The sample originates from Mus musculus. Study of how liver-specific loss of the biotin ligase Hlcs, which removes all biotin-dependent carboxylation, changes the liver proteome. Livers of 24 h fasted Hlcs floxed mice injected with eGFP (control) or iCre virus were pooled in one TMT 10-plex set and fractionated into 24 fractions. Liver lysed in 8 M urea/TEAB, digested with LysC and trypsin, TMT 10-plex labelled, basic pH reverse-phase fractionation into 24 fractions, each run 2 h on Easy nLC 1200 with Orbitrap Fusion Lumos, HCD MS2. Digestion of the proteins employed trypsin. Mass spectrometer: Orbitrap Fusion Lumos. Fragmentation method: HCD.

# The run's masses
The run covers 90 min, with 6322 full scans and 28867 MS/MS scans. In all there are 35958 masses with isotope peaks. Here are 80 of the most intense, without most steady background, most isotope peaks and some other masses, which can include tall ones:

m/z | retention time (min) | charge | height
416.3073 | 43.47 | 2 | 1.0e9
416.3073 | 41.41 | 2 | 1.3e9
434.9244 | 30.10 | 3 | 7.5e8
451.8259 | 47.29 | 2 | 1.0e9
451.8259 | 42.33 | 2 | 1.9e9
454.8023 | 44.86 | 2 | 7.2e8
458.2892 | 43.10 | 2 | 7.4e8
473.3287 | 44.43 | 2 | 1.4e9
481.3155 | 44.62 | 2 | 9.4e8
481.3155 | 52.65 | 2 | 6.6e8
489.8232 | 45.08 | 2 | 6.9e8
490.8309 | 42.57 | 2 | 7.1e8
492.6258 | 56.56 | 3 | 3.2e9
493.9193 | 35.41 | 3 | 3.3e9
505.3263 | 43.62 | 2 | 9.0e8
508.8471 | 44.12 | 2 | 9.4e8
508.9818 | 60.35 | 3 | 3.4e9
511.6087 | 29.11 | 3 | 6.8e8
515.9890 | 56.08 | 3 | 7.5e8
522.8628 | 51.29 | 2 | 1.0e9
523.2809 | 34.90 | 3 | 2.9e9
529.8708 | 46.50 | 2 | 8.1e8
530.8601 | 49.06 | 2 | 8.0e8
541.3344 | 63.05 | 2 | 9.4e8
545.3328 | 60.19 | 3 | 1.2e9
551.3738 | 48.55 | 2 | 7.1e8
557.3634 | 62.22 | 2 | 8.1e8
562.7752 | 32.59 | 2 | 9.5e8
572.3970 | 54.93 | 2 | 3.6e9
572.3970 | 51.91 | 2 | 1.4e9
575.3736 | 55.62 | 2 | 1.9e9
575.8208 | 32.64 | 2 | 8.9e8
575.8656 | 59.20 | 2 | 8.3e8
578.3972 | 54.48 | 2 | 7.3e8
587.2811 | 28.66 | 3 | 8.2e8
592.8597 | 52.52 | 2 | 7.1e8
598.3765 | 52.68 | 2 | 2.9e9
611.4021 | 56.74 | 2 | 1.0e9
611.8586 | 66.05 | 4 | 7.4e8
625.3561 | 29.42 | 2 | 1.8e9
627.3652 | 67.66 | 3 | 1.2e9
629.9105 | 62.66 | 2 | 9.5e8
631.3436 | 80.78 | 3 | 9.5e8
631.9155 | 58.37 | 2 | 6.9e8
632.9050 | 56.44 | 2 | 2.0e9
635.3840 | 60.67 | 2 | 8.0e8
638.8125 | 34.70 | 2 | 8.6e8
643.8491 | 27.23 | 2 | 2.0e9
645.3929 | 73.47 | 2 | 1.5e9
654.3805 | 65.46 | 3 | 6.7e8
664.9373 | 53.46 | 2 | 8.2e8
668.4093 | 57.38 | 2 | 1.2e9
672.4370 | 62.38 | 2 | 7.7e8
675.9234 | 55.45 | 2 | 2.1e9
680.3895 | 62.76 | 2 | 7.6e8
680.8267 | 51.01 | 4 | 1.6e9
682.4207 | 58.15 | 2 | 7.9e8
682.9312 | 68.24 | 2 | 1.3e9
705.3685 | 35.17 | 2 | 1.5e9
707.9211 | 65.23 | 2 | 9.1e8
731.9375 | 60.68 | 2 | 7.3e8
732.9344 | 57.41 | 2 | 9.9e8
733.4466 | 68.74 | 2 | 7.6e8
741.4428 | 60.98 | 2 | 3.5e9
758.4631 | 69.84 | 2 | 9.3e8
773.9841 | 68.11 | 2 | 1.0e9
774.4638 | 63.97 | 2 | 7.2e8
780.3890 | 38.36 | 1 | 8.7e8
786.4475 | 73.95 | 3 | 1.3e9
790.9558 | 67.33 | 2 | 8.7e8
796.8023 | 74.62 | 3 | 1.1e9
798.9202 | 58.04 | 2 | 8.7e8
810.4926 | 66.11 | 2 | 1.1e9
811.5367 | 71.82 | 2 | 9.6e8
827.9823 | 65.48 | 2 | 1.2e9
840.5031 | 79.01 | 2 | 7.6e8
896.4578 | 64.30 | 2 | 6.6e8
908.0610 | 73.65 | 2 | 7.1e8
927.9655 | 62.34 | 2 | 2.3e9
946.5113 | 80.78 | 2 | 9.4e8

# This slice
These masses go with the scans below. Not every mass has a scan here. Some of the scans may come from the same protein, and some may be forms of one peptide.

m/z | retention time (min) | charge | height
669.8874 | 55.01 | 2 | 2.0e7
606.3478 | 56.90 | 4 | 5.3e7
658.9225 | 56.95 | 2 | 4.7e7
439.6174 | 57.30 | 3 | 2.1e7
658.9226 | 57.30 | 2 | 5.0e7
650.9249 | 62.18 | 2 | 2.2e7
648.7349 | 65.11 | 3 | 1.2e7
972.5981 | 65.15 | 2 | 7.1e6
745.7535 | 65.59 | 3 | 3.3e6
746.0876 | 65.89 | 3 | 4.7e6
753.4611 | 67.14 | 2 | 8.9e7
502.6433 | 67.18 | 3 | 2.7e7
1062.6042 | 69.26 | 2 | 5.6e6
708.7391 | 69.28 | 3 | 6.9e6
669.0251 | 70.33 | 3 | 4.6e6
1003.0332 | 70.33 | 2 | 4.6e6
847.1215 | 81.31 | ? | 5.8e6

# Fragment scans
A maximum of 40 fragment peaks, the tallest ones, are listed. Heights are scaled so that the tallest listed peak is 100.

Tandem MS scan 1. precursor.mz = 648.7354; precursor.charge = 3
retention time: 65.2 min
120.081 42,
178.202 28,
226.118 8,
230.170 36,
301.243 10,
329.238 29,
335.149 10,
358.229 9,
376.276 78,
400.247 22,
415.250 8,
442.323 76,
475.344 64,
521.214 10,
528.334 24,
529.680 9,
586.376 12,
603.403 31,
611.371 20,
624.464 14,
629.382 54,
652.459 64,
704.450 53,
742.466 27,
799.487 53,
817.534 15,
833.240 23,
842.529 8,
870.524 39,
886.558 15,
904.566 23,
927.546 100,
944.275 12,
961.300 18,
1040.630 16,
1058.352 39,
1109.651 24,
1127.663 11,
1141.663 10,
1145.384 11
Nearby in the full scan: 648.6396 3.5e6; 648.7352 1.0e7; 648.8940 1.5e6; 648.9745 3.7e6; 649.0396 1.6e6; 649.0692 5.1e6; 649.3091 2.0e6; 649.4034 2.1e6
Peak assignments: 376.276 [y1], 475.344 [y2], 603.403 [y3], 704.450 [y4], 817.534 [y5], 904.566 [y6], 358.229 [b1], 415.250 [b2], 528.334 [b3], 629.382 [b4], 742.466 [b5], 799.487 [b6], 870.524 [b7], 927.546 [b8], 1040.630 [b9], 1127.663 [b10], 586.376 [y3-NH3], 886.558 [y6-H2O], 611.371 [b4-H2O], 1109.651 [b10-H2O], 842.529 [a7], 230.170 [cleaved tag]
Ranked matches:
1. (+229.16)-QGLTLGAGLSLTQVK(+229.16) (0.99)
Source protein: Aldehyde oxidase 3 (Aox3, G3X982)

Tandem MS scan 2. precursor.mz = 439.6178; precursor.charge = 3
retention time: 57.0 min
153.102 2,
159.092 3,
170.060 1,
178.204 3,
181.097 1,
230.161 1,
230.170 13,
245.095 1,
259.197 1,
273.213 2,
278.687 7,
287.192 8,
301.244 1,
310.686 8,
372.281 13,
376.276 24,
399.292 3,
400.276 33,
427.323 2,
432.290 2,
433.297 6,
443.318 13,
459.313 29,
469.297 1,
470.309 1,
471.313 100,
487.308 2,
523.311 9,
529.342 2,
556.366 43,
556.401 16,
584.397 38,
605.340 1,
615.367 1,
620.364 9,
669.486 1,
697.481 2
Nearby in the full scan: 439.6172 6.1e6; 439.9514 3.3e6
Peak assignments: 376.276 [y1], 523.311 [y2], 620.364 [y3], 310.686 [y3^2+], 287.192 [b1], 400.276 [b2], 471.313 [b3], 584.397 [b4], 697.481 [b5], 459.313 [y2-CH4SO], 556.366 [y3-CH4SO], 278.687 [y3-CH4SO^2+], 259.197 [a1], 372.281 [a2], 443.318 [a3], 556.401 [a4], 669.486 [a5], 245.095 [internal-PM(+15.99)], 230.170 [cleaved tag]
Ranked matches:
1. (+229.16)-GIAIIPM(+15.99)K(+229.16) (0.99)
Source protein: Aldehyde oxidase 3 (Aox3, G3X982)

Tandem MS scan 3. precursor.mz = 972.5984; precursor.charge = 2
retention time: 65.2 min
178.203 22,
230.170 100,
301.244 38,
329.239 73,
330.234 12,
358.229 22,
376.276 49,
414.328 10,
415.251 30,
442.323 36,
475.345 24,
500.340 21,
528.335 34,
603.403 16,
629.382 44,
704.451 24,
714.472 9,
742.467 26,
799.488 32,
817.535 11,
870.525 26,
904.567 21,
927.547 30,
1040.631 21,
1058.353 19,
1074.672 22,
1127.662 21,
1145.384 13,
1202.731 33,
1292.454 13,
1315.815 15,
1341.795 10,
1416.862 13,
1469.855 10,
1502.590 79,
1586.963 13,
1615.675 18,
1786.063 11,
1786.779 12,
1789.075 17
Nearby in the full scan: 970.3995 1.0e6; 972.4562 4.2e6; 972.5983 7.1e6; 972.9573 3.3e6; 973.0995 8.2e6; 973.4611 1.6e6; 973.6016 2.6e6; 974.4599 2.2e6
Same neutral mass as scan 1, at another charge and at about the same time. The peaks in common include that scan's b9, b10, y1, y2, y3, y4, y5 and y6.
Peak assignments: 376.276 [y1], 475.345 [y2], 603.403 [y3], 704.451 [y4], 817.535 [y5], 904.567 [y6], 1074.672 [y8], 1202.731 [y10], 1315.815 [y11], 1416.862 [y12], 1586.963 [y14], 358.229 [b1], 415.251 [b2], 528.335 [b3], 629.382 [b4], 742.467 [b5], 799.488 [b6], 870.525 [b7], 927.547 [b8], 1040.631 [b9], 1127.662 [b10], 1341.795 [b12], 1469.855 [b13], 330.234 [a1], 500.340 [a3], 714.472 [a5], 230.170 [cleaved tag]
Ranked matches:
1. (+229.16)-QGLTLGAGLSLTQVK(+229.16) (0.99)
Source protein: Aldehyde oxidase 3 (Aox3, G3X982)

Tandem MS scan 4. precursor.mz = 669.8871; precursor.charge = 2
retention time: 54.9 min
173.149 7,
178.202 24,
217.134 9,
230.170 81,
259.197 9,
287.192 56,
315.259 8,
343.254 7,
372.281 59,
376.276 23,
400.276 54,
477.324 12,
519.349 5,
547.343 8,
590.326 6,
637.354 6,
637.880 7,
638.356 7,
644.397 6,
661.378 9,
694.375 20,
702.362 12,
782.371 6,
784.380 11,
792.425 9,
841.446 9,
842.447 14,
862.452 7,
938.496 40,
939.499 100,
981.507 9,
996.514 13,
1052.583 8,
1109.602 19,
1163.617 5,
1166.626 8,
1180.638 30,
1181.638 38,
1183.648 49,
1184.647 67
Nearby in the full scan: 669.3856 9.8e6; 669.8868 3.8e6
Peak assignments: 376.276 [y1], 477.324 [y2], 637.354 [y3], 694.375 [y4], 841.446 [y5], 938.496 [y6], 287.192 [b1], 400.276 [b2], 644.397 [b4], 259.197 [a1], 372.281 [a2], 230.170 [cleaved tag], 638.356 [y3 M+1], 842.447 [y5 M+1], 939.499 [y6 M+1]
Ranked matches:
1. (+229.16)-GLPFGC(+57.02)TK(+229.16) via the M+1 peak (0.90)
2. (+229.16)-IGFMNNGK(+229.16) (0.05)
More than one peptide fits the precursor and some of the fragments.
Source protein: Heterogeneous nuclear ribonucleoprotein F (Hnrnpf, Q9Z2X1)

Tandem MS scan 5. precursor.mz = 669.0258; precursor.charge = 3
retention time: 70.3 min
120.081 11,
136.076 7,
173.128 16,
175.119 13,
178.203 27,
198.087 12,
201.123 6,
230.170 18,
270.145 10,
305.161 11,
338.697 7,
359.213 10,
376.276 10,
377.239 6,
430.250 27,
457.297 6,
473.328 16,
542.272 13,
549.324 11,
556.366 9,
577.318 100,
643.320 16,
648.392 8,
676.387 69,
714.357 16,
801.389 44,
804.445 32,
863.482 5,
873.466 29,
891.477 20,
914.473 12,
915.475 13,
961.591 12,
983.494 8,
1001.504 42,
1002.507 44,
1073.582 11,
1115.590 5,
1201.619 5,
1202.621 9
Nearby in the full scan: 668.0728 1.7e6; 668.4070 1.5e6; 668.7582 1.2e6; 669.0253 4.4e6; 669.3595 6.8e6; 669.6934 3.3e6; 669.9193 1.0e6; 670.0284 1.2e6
Peak assignments: 175.119 [y1], 542.272 [y4], 643.320 [y5], 714.357 [y6], 801.389 [y7], 914.473 [y8], 1001.504 [y9], 1201.619 [y11], 359.213 [b1], 430.250 [b2], 577.318 [b3], 676.387 [b4], 804.445 [b5], 891.477 [b6], 305.161 [y2-NH3], 983.494 [y9-H2O], 873.466 [b6-H2O], 1073.582 [b8-H2O], 549.324 [a3], 648.392 [a4], 863.482 [a6], 173.128 [internal-SI-CO], 201.123 [internal-SI], 120.081 [immonium F], 136.076 [immonium Y], 230.170 [cleaved tag], 915.475 [y8 M+1], 1002.507 [y9 M+1]
Ranked matches:
1. (+229.16)-EAFVQSISLSATGYFR (0.99)
Source protein: Aldehyde oxidase 3 (Aox3, G3X982)

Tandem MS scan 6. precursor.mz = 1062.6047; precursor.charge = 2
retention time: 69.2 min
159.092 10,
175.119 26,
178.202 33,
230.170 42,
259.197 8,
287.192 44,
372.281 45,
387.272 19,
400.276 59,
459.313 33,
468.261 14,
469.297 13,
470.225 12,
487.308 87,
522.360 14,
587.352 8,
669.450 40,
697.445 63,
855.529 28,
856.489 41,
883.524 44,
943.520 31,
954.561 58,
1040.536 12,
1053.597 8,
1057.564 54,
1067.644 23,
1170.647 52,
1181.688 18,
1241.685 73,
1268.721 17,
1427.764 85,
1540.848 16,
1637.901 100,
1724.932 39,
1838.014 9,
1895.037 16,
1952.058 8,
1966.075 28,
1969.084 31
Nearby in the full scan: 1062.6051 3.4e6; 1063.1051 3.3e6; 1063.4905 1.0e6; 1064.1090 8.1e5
Peak assignments: 175.119 [y1], 387.272 [y3], 587.352 [y5], 856.489 [y8], 943.520 [y9], 1057.564 [y10], 1170.647 [y11], 1241.685 [y12], 1427.764 [y13], 1540.848 [y14], 1637.901 [y15], 1724.932 [y16], 1838.014 [y17], 287.192 [b1], 400.276 [b2], 487.308 [b3], 697.445 [b5], 883.524 [b6], 954.561 [b7], 1067.644 [b8], 1181.688 [b9], 1268.721 [b10], 1040.536 [y10-NH3], 469.297 [b3-H2O], 259.197 [a1], 372.281 [a2], 459.313 [a3], 669.450 [a5], 855.529 [a6], 1053.597 [precursor-H2O^2+], 468.261 [internal-PIWA], 470.225 [internal-PATAE], 159.092 [immonium W], 230.170 [cleaved tag]
Ranked matches:
1. (+229.16)-GLSPIWAINSPATAEVIR (0.99)
Source protein: Aldehyde oxidase 3 (Aox3, G3X982)

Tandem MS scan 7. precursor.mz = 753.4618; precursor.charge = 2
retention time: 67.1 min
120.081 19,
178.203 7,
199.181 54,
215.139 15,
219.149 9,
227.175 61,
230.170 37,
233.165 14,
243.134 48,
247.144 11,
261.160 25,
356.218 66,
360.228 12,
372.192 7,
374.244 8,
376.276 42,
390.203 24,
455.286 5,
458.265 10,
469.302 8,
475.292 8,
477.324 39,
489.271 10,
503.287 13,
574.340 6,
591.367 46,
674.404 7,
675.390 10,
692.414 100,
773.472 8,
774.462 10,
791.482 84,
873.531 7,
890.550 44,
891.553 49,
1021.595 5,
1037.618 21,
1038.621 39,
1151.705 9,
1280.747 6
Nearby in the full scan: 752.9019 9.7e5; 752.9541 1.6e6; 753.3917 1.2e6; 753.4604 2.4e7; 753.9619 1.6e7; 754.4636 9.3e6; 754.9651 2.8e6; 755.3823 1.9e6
Peak assignments: 376.276 [y1], 477.324 [y2], 591.367 [y3], 692.414 [y4], 791.482 [y5], 890.550 [y6], 1037.618 [y7], 227.175 [b2], 356.218 [b3], 469.302 [b4], 574.340 [y3-NH3], 674.404 [y4-H2O], 675.390 [y4-NH3], 773.472 [y5-H2O], 774.462 [y5-NH3], 873.531 [y6-NH3], 199.181 [a2], 215.139 [internal-LE-CO], 219.149 [internal-FV-CO], 233.165 [internal-LF-CO], 243.134 [internal-LE], 247.144 [internal-FV], 261.160 [internal-LF], 360.228 [internal-LFV], 372.192 [internal-ELF-H2O], 390.203 [internal-ELF], 489.271 [internal-ELFV], 503.287 [internal-LELF], 120.081 [immonium F], 230.170 [cleaved tag], 891.553 [y6 M+1]
Ranked matches:
1. ILELFVVTNTK(+229.16) (0.99)
Source protein: Aldehyde oxidase 3 (Aox3, G3X982)

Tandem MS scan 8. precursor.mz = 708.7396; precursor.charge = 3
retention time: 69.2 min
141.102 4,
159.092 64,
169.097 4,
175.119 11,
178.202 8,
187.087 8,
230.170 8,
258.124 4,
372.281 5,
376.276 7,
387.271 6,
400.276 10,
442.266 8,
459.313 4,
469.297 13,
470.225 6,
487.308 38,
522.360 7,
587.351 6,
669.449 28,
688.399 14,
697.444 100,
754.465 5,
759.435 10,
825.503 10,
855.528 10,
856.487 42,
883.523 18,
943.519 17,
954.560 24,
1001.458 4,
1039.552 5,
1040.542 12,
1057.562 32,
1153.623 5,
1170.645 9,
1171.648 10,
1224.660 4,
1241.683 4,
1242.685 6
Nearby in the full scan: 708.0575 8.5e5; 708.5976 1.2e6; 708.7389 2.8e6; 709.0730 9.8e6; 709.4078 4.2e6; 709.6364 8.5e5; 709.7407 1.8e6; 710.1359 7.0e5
Same neutral mass as scan 6, in a different charge state and at about the same time. The peaks in common include that scan's y1, y3, y5, y8, y9, y10, y11 and y12.
Peak assignments: 175.119 [y1], 387.271 [y3], 587.351 [y5], 688.399 [y6], 759.435 [y7], 856.487 [y8], 943.519 [y9], 1057.562 [y10], 1170.645 [y11], 1241.683 [y12], 400.276 [b2], 487.308 [b3], 697.444 [b5], 883.523 [b6], 954.560 [b7], 1039.552 [y10-H2O], 1040.542 [y10-NH3], 1153.623 [y11-NH3], 1224.660 [y12-NH3], 469.297 [b3-H2O], 372.281 [a2], 459.313 [a3], 669.449 [a5], 855.528 [a6], 141.102 [internal-PA-CO], 169.097 [internal-PA], 258.124 [internal-WA], 470.225 [internal-PATAE], 159.092 [immonium W], 230.170 [cleaved tag], 1171.648 [y11 M+1], 1242.685 [y12 M+1]
Ranked matches:
1. (+229.16)-GLSPIWAINSPATAEVIR (0.99)
Source protein: Aldehyde oxidase 3 (Aox3, G3X982)

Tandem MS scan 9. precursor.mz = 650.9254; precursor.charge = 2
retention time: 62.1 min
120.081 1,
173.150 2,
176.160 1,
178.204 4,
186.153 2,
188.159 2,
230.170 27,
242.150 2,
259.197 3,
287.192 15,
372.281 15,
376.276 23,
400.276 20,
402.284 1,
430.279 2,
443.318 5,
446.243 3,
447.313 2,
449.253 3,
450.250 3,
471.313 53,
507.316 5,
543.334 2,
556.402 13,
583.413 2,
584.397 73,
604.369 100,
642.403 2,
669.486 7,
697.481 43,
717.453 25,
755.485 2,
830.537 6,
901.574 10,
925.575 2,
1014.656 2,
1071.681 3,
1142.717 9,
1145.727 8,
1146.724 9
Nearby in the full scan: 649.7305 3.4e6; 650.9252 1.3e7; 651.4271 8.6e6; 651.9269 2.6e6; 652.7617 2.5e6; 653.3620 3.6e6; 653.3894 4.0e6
Against scan 2, the neutral mass is about 16.00 Da lighter. The peaks in common include scan 2's b1, b2, b3, b4, b5 and y1. Moved by the same mass: that scan's y2 to 507.316, y3 to 604.369.
Peak assignments: 376.276 [y1], 507.316 [y2], 604.369 [y3], 717.453 [y4], 830.537 [y5], 901.574 [y6], 1014.656 [y7], 287.192 [b1], 400.276 [b2], 471.313 [b3], 584.397 [b4], 697.481 [b5], 925.575 [b7], 259.197 [a1], 372.281 [a2], 443.318 [a3], 556.402 [a4], 669.486 [a5], 230.170 [cleaved tag]
Ranked matches:
1. (+229.16)-GIAIIPMK(+229.16) (0.99)
Source protein: Aldehyde oxidase 3 (Aox3, G3X982)

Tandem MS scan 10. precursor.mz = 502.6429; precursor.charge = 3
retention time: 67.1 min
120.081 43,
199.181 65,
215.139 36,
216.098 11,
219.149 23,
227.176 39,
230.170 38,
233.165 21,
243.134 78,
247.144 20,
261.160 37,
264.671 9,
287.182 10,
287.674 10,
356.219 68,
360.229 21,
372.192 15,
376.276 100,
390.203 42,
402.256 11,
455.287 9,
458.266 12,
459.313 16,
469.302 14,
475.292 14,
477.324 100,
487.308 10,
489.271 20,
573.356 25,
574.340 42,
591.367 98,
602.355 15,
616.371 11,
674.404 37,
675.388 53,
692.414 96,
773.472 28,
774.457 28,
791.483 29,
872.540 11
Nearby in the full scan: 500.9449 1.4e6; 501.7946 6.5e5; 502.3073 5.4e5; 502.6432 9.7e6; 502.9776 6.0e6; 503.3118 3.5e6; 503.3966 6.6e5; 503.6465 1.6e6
The same neutral mass as scan 7, in a different charge state and at about the same time. Recurring here: that scan's b2, b3, b4, y1, y2, y3, y4 and y5.
Peak assignments: 376.276 [y1], 477.324 [y2], 591.367 [y3], 692.414 [y4], 791.483 [y5], 227.176 [b2], 356.219 [b3], 469.302 [b4], 616.371 [b5], 459.313 [y2-H2O], 573.356 [y3-H2O], 574.340 [y3-NH3], 287.182 [y3-H2O^2+], 287.674 [y3-NH3^2+], 674.404 [y4-H2O], 675.388 [y4-NH3], 773.472 [y5-H2O], 774.457 [y5-NH3], 872.540 [y6-H2O], 199.181 [a2], 215.139 [internal-LE-CO], 216.098 [internal-TN], 219.149 [internal-FV-CO], 233.165 [internal-LF-CO], 243.134 [internal-LE], 247.144 [internal-FV], 261.160 [internal-LF], 360.229 [internal-LFV], 372.192 [internal-ELF-H2O], 390.203 [internal-ELF], 489.271 [internal-ELFV], 120.081 [immonium F], 230.170 [cleaved tag]
Ranked matches:
1. ILELFVVTNTK(+229.16) (0.99)
Source protein: Aldehyde oxidase 3 (Aox3, G3X982)

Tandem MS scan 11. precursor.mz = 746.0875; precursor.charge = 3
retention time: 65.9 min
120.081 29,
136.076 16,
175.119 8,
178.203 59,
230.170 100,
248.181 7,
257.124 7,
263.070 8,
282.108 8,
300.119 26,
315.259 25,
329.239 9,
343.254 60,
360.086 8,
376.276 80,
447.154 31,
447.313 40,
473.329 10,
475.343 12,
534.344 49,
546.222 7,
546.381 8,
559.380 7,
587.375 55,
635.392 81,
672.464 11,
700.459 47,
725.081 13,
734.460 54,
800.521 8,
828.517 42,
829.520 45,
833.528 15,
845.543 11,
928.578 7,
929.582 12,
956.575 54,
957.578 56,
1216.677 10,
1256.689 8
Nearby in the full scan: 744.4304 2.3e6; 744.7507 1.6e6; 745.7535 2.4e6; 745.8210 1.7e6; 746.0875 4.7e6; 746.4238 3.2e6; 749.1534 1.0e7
Peak assignments: 376.276 [y1], 447.313 [y2], 534.344 [y3], 635.392 [y4], 734.460 [y5], 833.528 [y6], 343.254 [b1], 587.375 [b3], 700.459 [b4], 828.517 [b5], 956.575 [b6], 315.259 [a1], 559.380 [a3], 672.464 [a4], 800.521 [a5], 928.578 [a6], 257.124 [internal-QQ], 263.070 [internal-DM(+15.99)], 282.108 [internal-PSD-H2O], 300.119 [internal-PSD], 447.154 [internal-PSDM(+15.99)], 546.222 [internal-PSDM(+15.99)V], 120.081 [immonium F], 230.170 [cleaved tag], 829.520 [b5 M+1], 929.582 [a6 M+1], 957.578 [b6 M+1]
Ranked matches:
1. (+229.16)-LPFLQQPSDM(+15.99)VVTSAK(+229.16) via the M+1 peak (0.95)
Source protein: Perilipin-5 (Plin5, Q8BVZ1)

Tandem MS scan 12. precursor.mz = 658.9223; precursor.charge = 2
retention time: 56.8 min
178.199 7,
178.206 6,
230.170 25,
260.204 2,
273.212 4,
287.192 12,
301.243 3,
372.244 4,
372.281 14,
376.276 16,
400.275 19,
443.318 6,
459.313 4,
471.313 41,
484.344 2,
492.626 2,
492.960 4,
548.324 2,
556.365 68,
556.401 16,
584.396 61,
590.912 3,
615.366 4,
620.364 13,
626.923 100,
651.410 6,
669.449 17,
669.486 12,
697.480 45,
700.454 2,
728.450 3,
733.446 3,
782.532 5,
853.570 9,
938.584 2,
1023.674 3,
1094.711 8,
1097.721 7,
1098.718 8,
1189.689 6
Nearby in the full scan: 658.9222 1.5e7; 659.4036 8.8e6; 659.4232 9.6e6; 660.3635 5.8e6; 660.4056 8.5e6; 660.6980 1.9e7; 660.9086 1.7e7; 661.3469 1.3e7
Same neutral mass as scan 2, in a different charge state and at about the same time. Recurring here: that scan's b1, b2, b3, b4, b5, y1 and y3.
Peak assignments: 376.276 [y1], 620.364 [y3], 733.446 [y4], 287.192 [b1], 400.275 [b2], 471.313 [b3], 584.396 [b4], 697.480 [b5], 459.313 [y2-CH4SO], 556.365 [y3-CH4SO], 669.449 [y4-CH4SO], 782.532 [y5-CH4SO], 853.570 [y6-CH4SO], 372.281 [a2], 443.318 [a3], 556.401 [a4], 669.486 [a5], 626.923 [precursor-CH4SO^2+], 230.170 [cleaved tag]
Ranked matches:
1. (+229.16)-GIAIIPM(+15.99)K(+229.16) (0.99)
Source protein: Aldehyde oxidase 3 (Aox3, G3X982)

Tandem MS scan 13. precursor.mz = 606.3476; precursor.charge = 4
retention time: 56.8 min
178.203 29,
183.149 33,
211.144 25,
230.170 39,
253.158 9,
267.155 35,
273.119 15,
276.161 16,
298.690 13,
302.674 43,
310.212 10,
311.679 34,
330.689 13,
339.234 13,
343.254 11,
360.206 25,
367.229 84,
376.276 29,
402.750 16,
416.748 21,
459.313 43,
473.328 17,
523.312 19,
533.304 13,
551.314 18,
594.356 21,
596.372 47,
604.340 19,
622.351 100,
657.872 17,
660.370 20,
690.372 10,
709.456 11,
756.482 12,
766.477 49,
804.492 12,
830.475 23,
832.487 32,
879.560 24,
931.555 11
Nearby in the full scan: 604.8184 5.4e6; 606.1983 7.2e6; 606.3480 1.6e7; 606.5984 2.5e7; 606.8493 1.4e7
Peak assignments: 376.276 [y1], 523.312 [y2], 660.370 [y3], 330.689 [y3^2+], 830.475 [y5], 604.340 [y8^2+], 367.229 [b1], 551.314 [b3], 276.161 [b3^2+], 622.351 [b4], 311.679 [b4^2+], 360.206 [b5^2+], 832.487 [b6], 416.748 [b6^2+], 931.555 [b7], 459.313 [y2-CH4SO], 596.372 [y3-CH4SO], 298.690 [y3-CH4SO^2+], 709.456 [y4-CH4SO], 766.477 [y5-CH4SO], 879.560 [y6-CH4SO], 533.304 [b3-H2O], 267.155 [b3-H2O^2+], 302.674 [b4-H2O^2+], 339.234 [a1], 594.356 [a4], 804.492 [a6], 183.149 [internal-PL-CO], 211.144 [internal-PL], 273.119 [internal-GNT], 310.212 [internal-PLV], 230.170 [cleaved tag]
Ranked matches:
1. (+229.16)-HPSAPLVIGNTYLGLHM(+15.99)K(+229.16) (0.99)
Source protein: Aldehyde oxidase 3 (Aox3, G3X982)

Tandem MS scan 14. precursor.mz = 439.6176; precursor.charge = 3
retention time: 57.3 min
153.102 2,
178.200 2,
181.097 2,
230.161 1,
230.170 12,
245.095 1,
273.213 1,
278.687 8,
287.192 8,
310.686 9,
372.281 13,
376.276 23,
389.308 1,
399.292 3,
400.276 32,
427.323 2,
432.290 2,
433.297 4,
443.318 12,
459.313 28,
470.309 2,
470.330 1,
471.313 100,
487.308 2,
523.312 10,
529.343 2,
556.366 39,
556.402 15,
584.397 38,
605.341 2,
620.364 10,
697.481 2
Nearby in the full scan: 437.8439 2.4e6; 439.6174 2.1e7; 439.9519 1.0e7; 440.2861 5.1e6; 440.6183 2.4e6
Same precursor as scan 2 and at about the same time. Recurring here: scan 2's b2, b3, b4, b5, y1, y2, y3 and y3^2+.
Peak assignments: 376.276 [y1], 523.312 [y2], 620.364 [y3], 310.686 [y3^2+], 287.192 [b1], 400.276 [b2], 471.313 [b3], 584.397 [b4], 697.481 [b5], 459.313 [y2-CH4SO], 556.366 [y3-CH4SO], 278.687 [y3-CH4SO^2+], 372.281 [a2], 443.318 [a3], 556.402 [a4], 245.095 [internal-PM(+15.99)], 230.170 [cleaved tag]
Ranked matches:
1. (+229.16)-GIAIIPM(+15.99)K(+229.16) (0.99)
Source protein: Aldehyde oxidase 3 (Aox3, G3X982)

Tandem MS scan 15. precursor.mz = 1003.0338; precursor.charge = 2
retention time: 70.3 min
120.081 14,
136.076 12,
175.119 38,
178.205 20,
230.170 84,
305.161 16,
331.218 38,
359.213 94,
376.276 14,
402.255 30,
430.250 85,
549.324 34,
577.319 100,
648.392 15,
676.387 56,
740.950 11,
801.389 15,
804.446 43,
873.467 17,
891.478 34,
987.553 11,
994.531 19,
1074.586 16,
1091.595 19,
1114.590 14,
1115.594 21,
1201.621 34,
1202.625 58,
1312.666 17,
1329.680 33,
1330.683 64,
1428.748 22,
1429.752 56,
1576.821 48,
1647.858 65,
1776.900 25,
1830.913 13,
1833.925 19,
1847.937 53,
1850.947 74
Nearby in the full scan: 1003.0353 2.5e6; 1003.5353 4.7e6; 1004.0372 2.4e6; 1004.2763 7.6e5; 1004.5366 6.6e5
The same neutral mass as scan 5, at another charge and at about the same time. Recurring here: that scan's b2, b3, b4, b5, b6, y1, y7 and y11.
Peak assignments: 175.119 [y1], 801.389 [y7], 1114.590 [y10], 1201.621 [y11], 1329.680 [y12], 1428.748 [y13], 359.213 [b1], 430.250 [b2], 577.319 [b3], 676.387 [b4], 804.446 [b5], 891.478 [b6], 1091.595 [b8], 305.161 [y2-NH3], 1312.666 [y12-NH3], 873.467 [b6-H2O], 331.218 [a1], 402.255 [a2], 549.324 [a3], 648.392 [a4], 120.081 [immonium F], 136.076 [immonium Y], 230.170 [cleaved tag]
Ranked matches:
1. (+229.16)-EAFVQSISLSATGYFR (0.99)
Source protein: Aldehyde oxidase 3 (Aox3, G3X982)

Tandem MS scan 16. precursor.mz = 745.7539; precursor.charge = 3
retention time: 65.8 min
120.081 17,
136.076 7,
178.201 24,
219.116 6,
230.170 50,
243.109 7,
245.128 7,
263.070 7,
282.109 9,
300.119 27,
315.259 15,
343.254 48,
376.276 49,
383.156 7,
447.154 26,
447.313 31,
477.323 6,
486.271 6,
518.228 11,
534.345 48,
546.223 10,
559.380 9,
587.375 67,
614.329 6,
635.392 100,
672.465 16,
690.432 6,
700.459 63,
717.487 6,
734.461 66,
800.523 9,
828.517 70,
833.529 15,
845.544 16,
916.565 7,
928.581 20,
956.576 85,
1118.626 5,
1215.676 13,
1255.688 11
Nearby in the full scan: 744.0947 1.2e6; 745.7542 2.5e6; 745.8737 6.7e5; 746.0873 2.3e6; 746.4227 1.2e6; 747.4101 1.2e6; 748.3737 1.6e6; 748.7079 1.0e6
Peak assignments: 376.276 [y1], 447.313 [y2], 534.345 [y3], 635.392 [y4], 734.461 [y5], 833.529 [y6], 343.254 [b1], 587.375 [b3], 700.459 [b4], 828.517 [b5], 956.576 [b6], 1255.688 [b9], 916.565 [y7-CH4SO], 1118.626 [y9-CH4SO], 1215.676 [y10-CH4SO], 315.259 [a1], 559.380 [a3], 672.465 [a4], 800.523 [a5], 928.581 [a6], 245.128 [internal-PF], 263.070 [internal-DM(+15.99)], 282.109 [internal-PSD-H2O], 300.119 [internal-PSD], 447.154 [internal-PSDM(+15.99)], 486.271 [internal-PFLQ], 546.223 [internal-PSDM(+15.99)V], 614.329 [internal-PFLQQ], 120.081 [immonium F], 230.170 [cleaved tag]
Ranked matches:
1. (+229.16)-LPFLQQPSDM(+15.99)VVTSAK(+229.16) (0.99)
Source protein: Perilipin-5 (Plin5, Q8BVZ1)

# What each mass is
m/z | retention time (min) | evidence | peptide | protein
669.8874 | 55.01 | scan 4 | (+229.16)-GLPFGC(+57.02)TK(+229.16) via the M+1 peak | Hnrnpf
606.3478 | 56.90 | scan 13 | (+229.16)-HPSAPLVIGNTYLGLHM(+15.99)K(+229.16) | Aox3
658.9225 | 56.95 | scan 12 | (+229.16)-GIAIIPM(+15.99)K(+229.16) | Aox3
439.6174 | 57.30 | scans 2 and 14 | (+229.16)-GIAIIPM(+15.99)K(+229.16) | Aox3
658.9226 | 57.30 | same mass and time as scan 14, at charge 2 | (+229.16)-GIAIIPM(+15.99)K(+229.16) | Aox3
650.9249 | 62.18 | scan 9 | (+229.16)-GIAIIPMK(+229.16) | Aox3
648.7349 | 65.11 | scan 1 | (+229.16)-QGLTLGAGLSLTQVK(+229.16) | Aox3
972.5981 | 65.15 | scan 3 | (+229.16)-QGLTLGAGLSLTQVK(+229.16) | Aox3
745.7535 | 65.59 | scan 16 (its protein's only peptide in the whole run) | (+229.16)-LPFLQQPSDM(+15.99)VVTSAK(+229.16) | Plin5 (rests on one peptide)
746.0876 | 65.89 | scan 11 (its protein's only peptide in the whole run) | (+229.16)-LPFLQQPSDM(+15.99)VVTSAK(+229.16) via the M+1 peak | Plin5 (rests on one peptide)
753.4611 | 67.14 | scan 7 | ILELFVVTNTK(+229.16) | Aox3
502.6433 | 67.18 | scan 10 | ILELFVVTNTK(+229.16) | Aox3
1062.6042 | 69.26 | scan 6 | (+229.16)-GLSPIWAINSPATAEVIR | Aox3
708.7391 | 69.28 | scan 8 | (+229.16)-GLSPIWAINSPATAEVIR | Aox3
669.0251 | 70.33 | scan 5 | (+229.16)-EAFVQSISLSATGYFR | Aox3
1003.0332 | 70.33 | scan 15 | (+229.16)-EAFVQSISLSATGYFR | Aox3
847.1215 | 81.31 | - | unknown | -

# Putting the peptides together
- Scans 1, 2, 3, 5, 6, 7, 8, 9, 10, 12, 13, 14 and 15: 6 peptides of Aldehyde oxidase 3 (Aox3, G3X982). These scans cover residues 259-276, 291-316, 1002-1009, 1124-1139 and 1291-1308 of its 1335 residues.